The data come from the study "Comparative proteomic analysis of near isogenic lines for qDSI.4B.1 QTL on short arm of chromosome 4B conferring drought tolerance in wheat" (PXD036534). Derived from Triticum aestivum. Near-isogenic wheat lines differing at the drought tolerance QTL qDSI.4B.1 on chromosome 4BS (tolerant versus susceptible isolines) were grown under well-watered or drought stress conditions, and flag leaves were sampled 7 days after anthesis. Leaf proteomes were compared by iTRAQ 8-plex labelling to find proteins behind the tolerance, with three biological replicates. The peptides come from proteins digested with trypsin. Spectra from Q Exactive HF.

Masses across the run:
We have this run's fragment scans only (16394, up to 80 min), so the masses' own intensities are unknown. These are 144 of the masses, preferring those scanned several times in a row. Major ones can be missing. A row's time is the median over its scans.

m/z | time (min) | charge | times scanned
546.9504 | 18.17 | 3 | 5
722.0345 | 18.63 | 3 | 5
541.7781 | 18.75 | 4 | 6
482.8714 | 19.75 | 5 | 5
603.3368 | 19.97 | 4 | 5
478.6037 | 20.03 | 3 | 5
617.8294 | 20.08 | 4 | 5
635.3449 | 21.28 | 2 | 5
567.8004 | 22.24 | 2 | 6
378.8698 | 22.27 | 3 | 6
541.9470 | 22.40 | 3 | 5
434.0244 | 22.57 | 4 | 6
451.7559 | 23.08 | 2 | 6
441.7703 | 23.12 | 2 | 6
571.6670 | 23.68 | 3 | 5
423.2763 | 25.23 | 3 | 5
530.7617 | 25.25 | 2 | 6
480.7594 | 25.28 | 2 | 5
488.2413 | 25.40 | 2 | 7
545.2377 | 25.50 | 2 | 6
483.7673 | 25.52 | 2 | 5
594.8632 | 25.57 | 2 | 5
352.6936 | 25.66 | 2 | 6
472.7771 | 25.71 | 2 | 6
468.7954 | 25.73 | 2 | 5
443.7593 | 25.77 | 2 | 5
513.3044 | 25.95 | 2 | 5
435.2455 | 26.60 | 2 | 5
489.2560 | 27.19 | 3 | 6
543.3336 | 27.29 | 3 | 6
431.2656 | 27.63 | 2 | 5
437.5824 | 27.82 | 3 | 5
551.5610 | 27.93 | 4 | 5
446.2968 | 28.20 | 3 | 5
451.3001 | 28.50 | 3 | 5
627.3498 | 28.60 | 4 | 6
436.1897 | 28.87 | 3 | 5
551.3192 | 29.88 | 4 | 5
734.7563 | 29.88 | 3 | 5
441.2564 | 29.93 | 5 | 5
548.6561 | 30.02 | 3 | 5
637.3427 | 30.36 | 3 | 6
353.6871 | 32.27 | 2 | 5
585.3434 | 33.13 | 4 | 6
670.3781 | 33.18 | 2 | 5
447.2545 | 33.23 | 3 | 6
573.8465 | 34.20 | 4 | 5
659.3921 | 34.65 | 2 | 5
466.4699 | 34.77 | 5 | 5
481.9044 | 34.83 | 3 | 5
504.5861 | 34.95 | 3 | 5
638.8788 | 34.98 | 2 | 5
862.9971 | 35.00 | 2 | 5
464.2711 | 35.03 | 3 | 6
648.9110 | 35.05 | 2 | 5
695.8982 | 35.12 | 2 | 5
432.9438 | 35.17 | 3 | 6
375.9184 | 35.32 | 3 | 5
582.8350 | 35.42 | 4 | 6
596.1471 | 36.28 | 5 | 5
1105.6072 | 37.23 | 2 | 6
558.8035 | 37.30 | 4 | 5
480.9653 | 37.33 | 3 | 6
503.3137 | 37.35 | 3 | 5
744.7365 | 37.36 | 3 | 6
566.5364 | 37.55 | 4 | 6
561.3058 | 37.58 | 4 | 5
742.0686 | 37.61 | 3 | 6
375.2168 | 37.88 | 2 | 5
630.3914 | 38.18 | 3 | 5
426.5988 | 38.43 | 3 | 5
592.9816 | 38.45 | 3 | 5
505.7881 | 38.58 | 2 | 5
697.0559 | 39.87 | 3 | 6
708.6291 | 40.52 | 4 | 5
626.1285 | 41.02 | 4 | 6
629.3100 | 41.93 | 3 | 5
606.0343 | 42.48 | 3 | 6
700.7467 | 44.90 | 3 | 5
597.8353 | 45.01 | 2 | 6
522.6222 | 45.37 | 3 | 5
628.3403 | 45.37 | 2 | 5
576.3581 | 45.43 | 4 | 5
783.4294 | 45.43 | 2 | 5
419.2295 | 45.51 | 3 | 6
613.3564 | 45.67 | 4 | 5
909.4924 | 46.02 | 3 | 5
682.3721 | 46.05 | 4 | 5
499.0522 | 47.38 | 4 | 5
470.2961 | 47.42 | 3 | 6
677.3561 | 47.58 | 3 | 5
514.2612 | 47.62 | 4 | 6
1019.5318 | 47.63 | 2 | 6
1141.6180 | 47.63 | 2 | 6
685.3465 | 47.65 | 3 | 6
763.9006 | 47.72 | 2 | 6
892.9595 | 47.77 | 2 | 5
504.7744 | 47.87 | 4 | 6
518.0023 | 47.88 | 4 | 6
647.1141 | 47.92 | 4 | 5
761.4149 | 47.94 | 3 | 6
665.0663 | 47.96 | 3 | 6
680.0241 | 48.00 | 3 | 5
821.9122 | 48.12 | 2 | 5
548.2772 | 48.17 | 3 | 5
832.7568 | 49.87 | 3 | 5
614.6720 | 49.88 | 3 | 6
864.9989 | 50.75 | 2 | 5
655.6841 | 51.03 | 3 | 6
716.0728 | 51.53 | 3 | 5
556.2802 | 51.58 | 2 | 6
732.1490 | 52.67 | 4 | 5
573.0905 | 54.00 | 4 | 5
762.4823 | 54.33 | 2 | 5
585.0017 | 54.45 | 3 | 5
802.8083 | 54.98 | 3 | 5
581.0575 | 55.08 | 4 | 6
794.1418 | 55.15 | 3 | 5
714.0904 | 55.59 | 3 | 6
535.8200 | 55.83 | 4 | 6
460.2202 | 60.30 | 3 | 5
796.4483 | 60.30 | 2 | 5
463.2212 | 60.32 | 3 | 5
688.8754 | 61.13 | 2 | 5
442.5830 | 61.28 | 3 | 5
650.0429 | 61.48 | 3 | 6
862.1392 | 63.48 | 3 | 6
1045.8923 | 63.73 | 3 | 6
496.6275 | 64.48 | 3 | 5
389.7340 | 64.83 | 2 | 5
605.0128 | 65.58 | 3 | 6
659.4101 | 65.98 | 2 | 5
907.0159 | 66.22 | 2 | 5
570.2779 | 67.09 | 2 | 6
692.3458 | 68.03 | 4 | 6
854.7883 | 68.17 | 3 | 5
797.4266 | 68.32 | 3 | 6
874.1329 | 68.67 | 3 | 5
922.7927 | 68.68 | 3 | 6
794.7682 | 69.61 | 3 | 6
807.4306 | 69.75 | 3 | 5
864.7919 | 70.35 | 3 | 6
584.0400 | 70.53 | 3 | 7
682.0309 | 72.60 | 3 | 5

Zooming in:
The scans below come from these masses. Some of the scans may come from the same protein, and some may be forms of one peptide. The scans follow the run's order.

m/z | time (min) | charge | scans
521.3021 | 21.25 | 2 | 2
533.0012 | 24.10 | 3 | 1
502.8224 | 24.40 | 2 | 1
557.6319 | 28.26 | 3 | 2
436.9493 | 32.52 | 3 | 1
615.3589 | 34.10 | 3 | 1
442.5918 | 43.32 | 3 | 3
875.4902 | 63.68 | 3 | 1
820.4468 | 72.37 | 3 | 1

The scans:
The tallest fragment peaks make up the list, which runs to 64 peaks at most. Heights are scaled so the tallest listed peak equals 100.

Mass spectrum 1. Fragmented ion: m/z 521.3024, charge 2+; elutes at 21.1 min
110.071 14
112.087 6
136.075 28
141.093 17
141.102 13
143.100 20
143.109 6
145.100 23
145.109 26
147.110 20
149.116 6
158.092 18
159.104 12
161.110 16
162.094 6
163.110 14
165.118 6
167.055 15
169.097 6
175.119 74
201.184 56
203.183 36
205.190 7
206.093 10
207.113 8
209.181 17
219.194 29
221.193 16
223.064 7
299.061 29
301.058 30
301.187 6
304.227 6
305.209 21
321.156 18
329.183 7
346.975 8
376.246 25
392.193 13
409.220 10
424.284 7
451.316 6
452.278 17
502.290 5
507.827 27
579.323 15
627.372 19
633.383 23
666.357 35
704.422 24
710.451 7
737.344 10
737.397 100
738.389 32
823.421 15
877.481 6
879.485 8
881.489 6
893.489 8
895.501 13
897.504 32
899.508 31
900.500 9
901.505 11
Leading candidate: (itraq8)-ASGIAYR
How sure: likely
Could also be: none found
From: Dihydrolipoyl dehydrogenase (LOC123180227, A0A3B5ZQM6), if the peptide is right
Labelled peaks: 175.12 y1 | 409.22 y3 | 579.32 y5 | 666.36 y6 | 376.25 b1 | 633.38 b4 | 704.42 b5 | 158.09 y1-NH3 | 321.16 y2-NH3 | 392.19 y3-NH3 | 502.29 b3-H2O | 329.18 internal-SGIA | 112.09 immonium R-NH3 | 136.08 immonium Y | 305.21 intact tag

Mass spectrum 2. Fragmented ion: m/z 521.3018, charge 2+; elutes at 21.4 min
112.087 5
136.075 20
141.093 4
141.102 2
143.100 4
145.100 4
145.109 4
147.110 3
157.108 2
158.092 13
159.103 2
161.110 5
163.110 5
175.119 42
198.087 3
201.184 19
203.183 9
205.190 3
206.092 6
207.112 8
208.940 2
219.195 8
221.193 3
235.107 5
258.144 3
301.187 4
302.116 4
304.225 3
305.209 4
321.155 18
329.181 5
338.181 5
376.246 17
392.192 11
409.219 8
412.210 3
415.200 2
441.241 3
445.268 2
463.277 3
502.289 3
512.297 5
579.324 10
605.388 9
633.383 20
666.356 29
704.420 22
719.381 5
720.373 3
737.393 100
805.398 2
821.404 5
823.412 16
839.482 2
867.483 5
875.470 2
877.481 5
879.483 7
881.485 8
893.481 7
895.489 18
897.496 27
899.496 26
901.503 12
Leading candidate: (itraq8)-ASGIAYR
How sure: likely
Could also be: none found
From: Dihydrolipoyl dehydrogenase (LOC123180227, A0A3B5ZQM6), if the peptide is right
Labelled peaks: 175.12 y1 | 338.18 y2 | 409.22 y3 | 579.32 y5 | 666.36 y6 | 376.25 b1 | 463.28 b2 | 633.38 b4 | 704.42 b5 | 867.48 b6 | 157.11 y1-H2O | 158.09 y1-NH3 | 321.16 y2-NH3 | 392.19 y3-NH3 | 445.27 b2-H2O | 502.29 b3-H2O | 605.39 a4 | 512.30 precursor-H2O 2+ | 258.14 internal-SGI | 329.18 internal-SGIA | 112.09 immonium R-NH3 | 136.08 immonium Y | 305.21 intact tag

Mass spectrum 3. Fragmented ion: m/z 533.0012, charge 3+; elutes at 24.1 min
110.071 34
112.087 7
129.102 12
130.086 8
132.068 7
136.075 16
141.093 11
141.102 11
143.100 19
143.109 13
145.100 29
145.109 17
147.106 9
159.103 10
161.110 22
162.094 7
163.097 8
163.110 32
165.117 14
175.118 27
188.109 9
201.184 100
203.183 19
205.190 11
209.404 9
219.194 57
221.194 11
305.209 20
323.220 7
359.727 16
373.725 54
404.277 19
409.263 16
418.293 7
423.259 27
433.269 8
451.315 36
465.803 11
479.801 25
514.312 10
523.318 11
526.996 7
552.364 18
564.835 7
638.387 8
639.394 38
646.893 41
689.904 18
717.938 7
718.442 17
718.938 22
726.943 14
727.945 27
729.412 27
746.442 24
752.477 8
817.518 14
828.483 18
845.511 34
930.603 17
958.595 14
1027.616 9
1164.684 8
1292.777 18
Leading candidate: (itraq8)-VRGEVISTK(itraq8)
How sure: near certain
Could also be: none found
From: Ribosomal protein L21 (RPL21, A0A9R1HBE9)
Labelled peaks: 451.32 y1 | 552.36 y2 | 639.39 y3 | 752.48 y4 | 404.28 b1 | 746.44 b4 | 373.73 b4 2+ | 845.51 b5 | 423.26 b5 2+ | 958.60 b6 | 479.80 b6 2+ | 523.32 b7 2+ | 729.41 b4-NH3 | 828.48 b5-NH3 | 1027.62 b7-H2O | 514.31 b7-H2O 2+ | 564.84 b8-H2O 2+ | 817.52 a5 | 930.60 a6 | 527.00 precursor-H2O 3+ | 112.09 immonium R-NH3 | 305.21 intact tag

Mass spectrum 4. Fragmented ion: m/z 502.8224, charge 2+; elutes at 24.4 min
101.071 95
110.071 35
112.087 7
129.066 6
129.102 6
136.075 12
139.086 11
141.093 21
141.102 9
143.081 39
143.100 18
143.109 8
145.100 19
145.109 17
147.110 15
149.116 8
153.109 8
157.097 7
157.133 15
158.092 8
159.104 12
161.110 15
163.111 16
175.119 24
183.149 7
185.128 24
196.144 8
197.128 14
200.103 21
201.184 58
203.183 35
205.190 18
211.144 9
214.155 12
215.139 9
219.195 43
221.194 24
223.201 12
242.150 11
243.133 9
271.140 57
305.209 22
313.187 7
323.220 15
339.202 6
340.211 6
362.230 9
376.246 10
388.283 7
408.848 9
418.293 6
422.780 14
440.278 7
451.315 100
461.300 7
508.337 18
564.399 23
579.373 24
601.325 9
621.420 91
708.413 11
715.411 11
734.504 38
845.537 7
Leading candidate: AAQLGLK(itraq8)
How sure: near certain
Could also be: none found
From: Dihydrolipoyl dehydrogenase (LOC123180227, A0A3B5ZQM6)
Labelled peaks: 451.32 y1 | 564.40 y2 | 621.42 y3 | 734.50 y4 | 143.08 b2 | 271.14 b3 | 845.54 y5-NH3 | 313.19 internal-AQL | 101.07 immonium Q | 305.21 intact tag

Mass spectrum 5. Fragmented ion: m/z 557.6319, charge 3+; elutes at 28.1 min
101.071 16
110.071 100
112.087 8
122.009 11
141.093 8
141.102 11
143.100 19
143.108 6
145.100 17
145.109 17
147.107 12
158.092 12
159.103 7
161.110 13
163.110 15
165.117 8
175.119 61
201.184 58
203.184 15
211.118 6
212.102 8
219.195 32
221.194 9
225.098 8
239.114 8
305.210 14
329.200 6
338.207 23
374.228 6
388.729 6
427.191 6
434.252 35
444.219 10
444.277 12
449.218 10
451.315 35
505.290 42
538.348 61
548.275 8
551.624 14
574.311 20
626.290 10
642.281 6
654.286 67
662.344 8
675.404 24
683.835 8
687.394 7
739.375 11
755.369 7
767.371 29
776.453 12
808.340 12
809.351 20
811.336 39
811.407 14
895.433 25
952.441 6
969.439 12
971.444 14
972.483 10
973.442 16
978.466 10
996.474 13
Leading candidate: (itraq8)-EAC(mmts)LQTHSK(itraq8)
How sure: near certain
Could also be: none found
From: Dihydrolipoyl dehydrogenase (LOC123180227, A0A3B5ZQM6)
Labelled peaks: 451.32 y1 | 538.35 y2 | 675.40 y3 | 338.21 y3 2+ | 776.45 y4 | 388.73 y4 2+ | 434.25 b1 | 505.29 b2 | 654.29 b3 | 767.37 b4 | 895.43 b5 | 996.47 b6 | 329.20 y3-H2O 2+ | 978.47 b6-H2O | 626.29 a3 | 739.38 a4 | 551.62 precursor-H2O 3+ | 211.12 internal-TH-CO | 225.10 internal-HS | 239.11 internal-TH | 101.07 immonium Q | 110.07 immonium H | 305.21 intact tag

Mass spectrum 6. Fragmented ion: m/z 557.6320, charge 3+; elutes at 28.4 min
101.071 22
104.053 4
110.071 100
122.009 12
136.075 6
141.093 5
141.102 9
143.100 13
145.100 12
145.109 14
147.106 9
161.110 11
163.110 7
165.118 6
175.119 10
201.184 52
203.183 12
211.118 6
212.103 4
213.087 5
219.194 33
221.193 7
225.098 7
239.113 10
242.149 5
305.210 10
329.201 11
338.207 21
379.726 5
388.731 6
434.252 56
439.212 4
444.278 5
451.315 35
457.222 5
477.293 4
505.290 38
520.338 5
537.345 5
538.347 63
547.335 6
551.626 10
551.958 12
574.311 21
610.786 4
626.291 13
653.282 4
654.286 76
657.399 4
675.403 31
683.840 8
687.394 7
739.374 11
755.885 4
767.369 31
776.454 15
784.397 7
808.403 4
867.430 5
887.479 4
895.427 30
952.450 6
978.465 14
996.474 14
Same precursor as scan 5 and at about the same time. The peaks in common include scan 5's b5, b6, y1, y2, y3, y3 2+, y4 and y4 2+.
Leading candidate: (itraq8)-EAC(mmts)LQTHSK(itraq8)
How sure: near certain
Could also be: none found
From: Dihydrolipoyl dehydrogenase (LOC123180227, A0A3B5ZQM6)
Labelled peaks: 451.32 y1 | 538.35 y2 | 675.40 y3 | 338.21 y3 2+ | 776.45 y4 | 388.73 y4 2+ | 434.25 b1 | 505.29 b2 | 654.29 b3 | 767.37 b4 | 895.43 b5 | 996.47 b6 | 610.79 b8 2+ | 520.34 y2-H2O | 657.40 y3-H2O | 329.20 y3-H2O 2+ | 379.73 y4-H2O 2+ | 887.48 y5-NH3 | 978.47 b6-H2O | 477.29 a2 | 626.29 a3 | 739.37 a4 | 867.43 a5 | 551.63 precursor-H2O 3+ | 551.96 precursor-NH3 3+ | 211.12 internal-TH-CO | 225.10 internal-HS | 239.11 internal-TH | 242.15 internal-LQ | 101.07 immonium Q | 110.07 immonium H | 305.21 intact tag

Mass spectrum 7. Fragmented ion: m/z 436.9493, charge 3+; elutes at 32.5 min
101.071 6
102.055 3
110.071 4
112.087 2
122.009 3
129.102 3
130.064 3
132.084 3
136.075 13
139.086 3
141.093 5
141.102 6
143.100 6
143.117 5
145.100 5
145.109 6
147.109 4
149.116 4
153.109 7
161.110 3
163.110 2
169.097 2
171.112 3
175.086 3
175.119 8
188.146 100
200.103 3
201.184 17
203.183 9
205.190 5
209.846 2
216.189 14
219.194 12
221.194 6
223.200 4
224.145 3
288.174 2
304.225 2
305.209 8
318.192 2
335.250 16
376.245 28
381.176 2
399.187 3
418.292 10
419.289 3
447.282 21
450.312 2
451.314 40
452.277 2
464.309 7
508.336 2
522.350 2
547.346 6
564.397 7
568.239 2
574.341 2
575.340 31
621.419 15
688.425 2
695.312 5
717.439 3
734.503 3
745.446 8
Against scan 4, this peptide measures about 304.20 Da heavier. Recurring here: scan 4's y1, y2, y3 and y4. Moved by the same mass: scan 4's b2 to 447.28, b3 to 575.34.
Leading candidate: (itraq8)-AAQLGLK(itraq8)
How sure: very likely
Could also be: none found
From: Dihydrolipoyl dehydrogenase (LOC123180227, A0A3B5ZQM6)
Labelled peaks: 451.31 y1 | 564.40 y2 | 621.42 y3 | 734.50 y4 | 376.25 b1 | 447.28 b2 | 575.34 b3 | 688.43 b4 | 745.45 b5 | 419.29 a2 | 547.35 a3 | 101.07 immonium Q | 305.21 intact tag

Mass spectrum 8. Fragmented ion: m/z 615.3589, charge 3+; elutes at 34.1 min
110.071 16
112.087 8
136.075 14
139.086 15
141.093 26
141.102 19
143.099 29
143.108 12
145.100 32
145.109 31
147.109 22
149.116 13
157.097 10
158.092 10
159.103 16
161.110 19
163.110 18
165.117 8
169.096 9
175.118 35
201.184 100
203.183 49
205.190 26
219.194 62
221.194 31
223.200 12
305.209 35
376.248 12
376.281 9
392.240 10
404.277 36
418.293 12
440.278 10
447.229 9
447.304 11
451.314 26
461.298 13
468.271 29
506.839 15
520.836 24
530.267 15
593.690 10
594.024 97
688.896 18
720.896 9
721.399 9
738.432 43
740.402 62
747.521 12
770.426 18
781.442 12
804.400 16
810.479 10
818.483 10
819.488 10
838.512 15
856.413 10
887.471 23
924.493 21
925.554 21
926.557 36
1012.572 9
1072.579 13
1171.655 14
Leading candidate: (itraq8)-VGK(itraq8)FPLM(ox)ANSR
How sure: very likely
Could also be: none found
From: Dihydrolipoyl dehydrogenase (LOC123180227, A0A3B5ZQM6)
Labelled peaks: 175.12 y1 | 447.23 y4 | 804.40 y7 | 720.90 y10 2+ | 404.28 b1 | 461.30 b2 | 447.30 b3 2+ | 520.84 b4 2+ | 158.09 y1-NH3 | 530.27 y5-CH4SO | 740.40 y7-CH4SO | 887.47 y8-CH4SO | 688.90 y10-CH4SO 2+ | 376.28 a1 | 594.02 precursor-CH4SO 3+ | 112.09 immonium R-NH3 | 305.21 intact tag | 721.40 y10 2+ M+1

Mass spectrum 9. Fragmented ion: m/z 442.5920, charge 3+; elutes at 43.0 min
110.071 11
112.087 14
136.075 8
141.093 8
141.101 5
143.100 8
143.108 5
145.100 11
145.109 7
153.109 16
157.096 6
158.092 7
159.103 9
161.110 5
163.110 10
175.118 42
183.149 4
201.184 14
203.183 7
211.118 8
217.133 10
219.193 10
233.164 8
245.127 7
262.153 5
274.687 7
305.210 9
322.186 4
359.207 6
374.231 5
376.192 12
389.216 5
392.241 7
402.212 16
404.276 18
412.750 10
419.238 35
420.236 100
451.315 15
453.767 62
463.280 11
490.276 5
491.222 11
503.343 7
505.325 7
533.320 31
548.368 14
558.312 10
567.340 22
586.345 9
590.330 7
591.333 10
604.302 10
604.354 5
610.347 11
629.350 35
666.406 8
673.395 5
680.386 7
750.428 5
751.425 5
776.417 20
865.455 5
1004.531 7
Leading candidate: (itraq8)-DLFARPFR
How sure: near certain
Could also be: none found
From: Ribosomal protein L21 (RPL21, A0A9R1HBE9)
Labelled peaks: 175.12 y1 | 322.19 y2 | 419.24 y3 | 453.77 y7 2+ | 420.24 b1 | 533.32 b2 | 680.39 b3 | 751.43 b4 | 158.09 y1-NH3 | 402.21 y3-NH3 | 558.31 y4-NH3 | 629.35 y5-NH3 | 776.42 y6-NH3 | 392.24 a1 | 505.33 a2 | 217.13 internal-PF-CO | 245.13 internal-PF | 112.09 immonium R-NH3 | 305.21 intact tag

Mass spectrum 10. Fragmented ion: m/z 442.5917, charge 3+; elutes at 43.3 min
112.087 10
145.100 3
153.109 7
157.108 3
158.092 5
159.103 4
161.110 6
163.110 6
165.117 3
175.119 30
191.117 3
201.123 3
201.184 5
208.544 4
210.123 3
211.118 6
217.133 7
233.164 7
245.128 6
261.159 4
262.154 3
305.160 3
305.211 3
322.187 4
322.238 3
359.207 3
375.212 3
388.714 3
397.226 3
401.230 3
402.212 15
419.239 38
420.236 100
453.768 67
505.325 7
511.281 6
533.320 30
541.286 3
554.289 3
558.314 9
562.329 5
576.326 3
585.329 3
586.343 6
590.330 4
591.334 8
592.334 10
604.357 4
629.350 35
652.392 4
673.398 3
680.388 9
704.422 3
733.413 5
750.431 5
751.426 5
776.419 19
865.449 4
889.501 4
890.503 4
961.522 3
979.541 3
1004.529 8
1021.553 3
Same precursor as scan 9 and at about the same time. Shared peaks include that scan's b1, b2, b3, b4, y1, y2, y3 and y7 2+.
Leading candidate: (itraq8)-DLFARPFR
How sure: near certain
Could also be: none found
From: Ribosomal protein L21 (RPL21, A0A9R1HBE9)
Labelled peaks: 175.12 y1 | 322.19 y2 | 419.24 y3 | 210.12 y3 2+ | 397.23 y6 2+ | 453.77 y7 2+ | 420.24 b1 | 533.32 b2 | 680.39 b3 | 751.43 b4 | 576.33 b7 2+ | 157.11 y1-H2O | 158.09 y1-NH3 | 305.16 y2-NH3 | 401.23 y3-H2O | 402.21 y3-NH3 | 558.31 y4-NH3 | 629.35 y5-NH3 | 776.42 y6-NH3 | 388.71 y6-NH3 2+ | 889.50 y7-NH3 | 733.41 b4-H2O | 890.50 b5-NH3 | 505.33 a2 | 652.39 a3 | 217.13 internal-PF-CO | 233.16 internal-LF-CO | 245.13 internal-PF | 261.16 internal-LF | 375.21 internal-FAR | 112.09 immonium R-NH3 | 305.21 intact tag

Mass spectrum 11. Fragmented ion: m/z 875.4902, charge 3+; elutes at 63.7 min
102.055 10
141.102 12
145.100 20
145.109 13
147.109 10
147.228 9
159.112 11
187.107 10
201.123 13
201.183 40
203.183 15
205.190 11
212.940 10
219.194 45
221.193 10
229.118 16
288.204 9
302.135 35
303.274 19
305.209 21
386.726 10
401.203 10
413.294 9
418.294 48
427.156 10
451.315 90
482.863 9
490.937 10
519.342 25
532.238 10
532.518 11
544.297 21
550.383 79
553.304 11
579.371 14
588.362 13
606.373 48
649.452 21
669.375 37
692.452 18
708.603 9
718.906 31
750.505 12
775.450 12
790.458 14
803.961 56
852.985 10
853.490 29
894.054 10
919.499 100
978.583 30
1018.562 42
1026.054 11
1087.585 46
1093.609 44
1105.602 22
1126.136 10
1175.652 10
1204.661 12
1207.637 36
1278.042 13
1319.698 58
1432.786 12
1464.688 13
Leading candidate: (itraq8)-LTSPSEVSVDLVDGGNTVVK(itraq8)
How sure: near certain
Could also be: none found
From: Dihydrolipoyl dehydrogenase (LOC123180227, A0A3B5ZQM6)
Labelled peaks: 451.32 y1 | 550.38 y2 | 649.45 y3 | 750.51 y4 | 978.58 y7 | 1093.61 y8 | 853.49 y14 2+ | 418.29 b1 | 519.34 b2 | 606.37 b3 | 790.46 b5 | 919.50 b6 | 1018.56 b7 | 1105.60 b8 | 1204.66 b9 | 1319.70 b10 | 1432.79 b11 | 1175.65 y9-NH3 | 588.36 b3-H2O | 1087.59 b8-H2O | 159.11 internal-VS-CO | 187.11 internal-VS | 201.12 internal-TV | 229.12 internal-EV | 302.14 internal-SVD | 401.20 internal-VSVD | 102.06 immonium E | 305.21 intact tag

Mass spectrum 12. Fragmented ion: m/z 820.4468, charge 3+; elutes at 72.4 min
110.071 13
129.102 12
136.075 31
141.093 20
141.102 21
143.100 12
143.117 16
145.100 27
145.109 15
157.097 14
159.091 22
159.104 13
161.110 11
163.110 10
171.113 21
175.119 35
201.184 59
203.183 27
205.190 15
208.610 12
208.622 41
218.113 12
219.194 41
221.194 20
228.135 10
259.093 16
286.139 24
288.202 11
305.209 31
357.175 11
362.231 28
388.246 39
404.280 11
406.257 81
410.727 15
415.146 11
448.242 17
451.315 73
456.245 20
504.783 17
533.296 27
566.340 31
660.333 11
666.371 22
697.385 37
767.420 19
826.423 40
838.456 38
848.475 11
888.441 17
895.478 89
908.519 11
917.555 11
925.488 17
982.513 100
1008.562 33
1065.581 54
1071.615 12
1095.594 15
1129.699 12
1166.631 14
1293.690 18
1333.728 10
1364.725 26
Leading candidate: (itraq8)-TPYTAGLGLDAIGVEMDK(itraq8)
How sure: near certain
Could also be: none found
From: Dihydrolipoyl dehydrogenase (LOC123180227, A0A3B5ZQM6)
Labelled peaks: 451.32 y1 | 566.34 y2 | 697.39 y3 | 826.42 y4 | 925.49 y5 | 982.51 y6 | 1095.59 y7 | 1166.63 y8 | 406.26 b1 | 666.37 b3 | 767.42 b4 | 838.46 b5 | 895.48 b6 | 1008.56 b7 | 1065.58 b8 | 1293.69 b10 | 1364.73 b11 | 129.10 internal-GV-CO | 143.12 internal-GL-CO | 157.10 internal-GV | 171.11 internal-GL | 286.14 internal-GLD | 357.18 internal-GLDA | 136.08 immonium Y | 305.21 intact tag

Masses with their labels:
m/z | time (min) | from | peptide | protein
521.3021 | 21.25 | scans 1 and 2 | (itraq8)-ASGIAYR (uncertain) | Dihydrolipoyl dehydrogenase (A0A3B5ZQM6), if the peptide is right
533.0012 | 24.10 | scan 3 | (itraq8)-VRGEVISTK(itraq8) | RPL21
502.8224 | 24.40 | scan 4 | AAQLGLK(itraq8) | Dihydrolipoyl dehydrogenase (A0A3B5ZQM6)
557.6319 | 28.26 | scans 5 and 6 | (itraq8)-EAC(mmts)LQTHSK(itraq8) | Dihydrolipoyl dehydrogenase (A0A3B5ZQM6)
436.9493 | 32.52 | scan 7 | (itraq8)-AAQLGLK(itraq8) | Dihydrolipoyl dehydrogenase (A0A3B5ZQM6)
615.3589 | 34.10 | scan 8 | (itraq8)-VGK(itraq8)FPLM(ox)ANSR | Dihydrolipoyl dehydrogenase (A0A3B5ZQM6)
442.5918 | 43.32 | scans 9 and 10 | (itraq8)-DLFARPFR | RPL21
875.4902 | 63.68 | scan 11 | (itraq8)-LTSPSEVSVDLVDGGNTVVK(itraq8) | Dihydrolipoyl dehydrogenase (A0A3B5ZQM6)
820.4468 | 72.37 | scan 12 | (itraq8)-TPYTAGLGLDAIGVEMDK(itraq8) | Dihydrolipoyl dehydrogenase (A0A3B5ZQM6)

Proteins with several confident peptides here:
- Scans 3, 9 and 10: 2 peptides of Ribosomal protein L21 (RPL21, A0A9R1HBE9). These scans cover residues 13-20 and 121-129 of its 164 residues.
- Scans 4, 5, 6, 7, 8, 11 and 12: 5 peptides of Dihydrolipoyl dehydrogenase (LOC123180227, A0A3B5ZQM6). These scans cover residues 60-66, 155-174, 313-330, 415-425 and 493-501 of its 505 residues. Scans 1 and 2 may belong here too.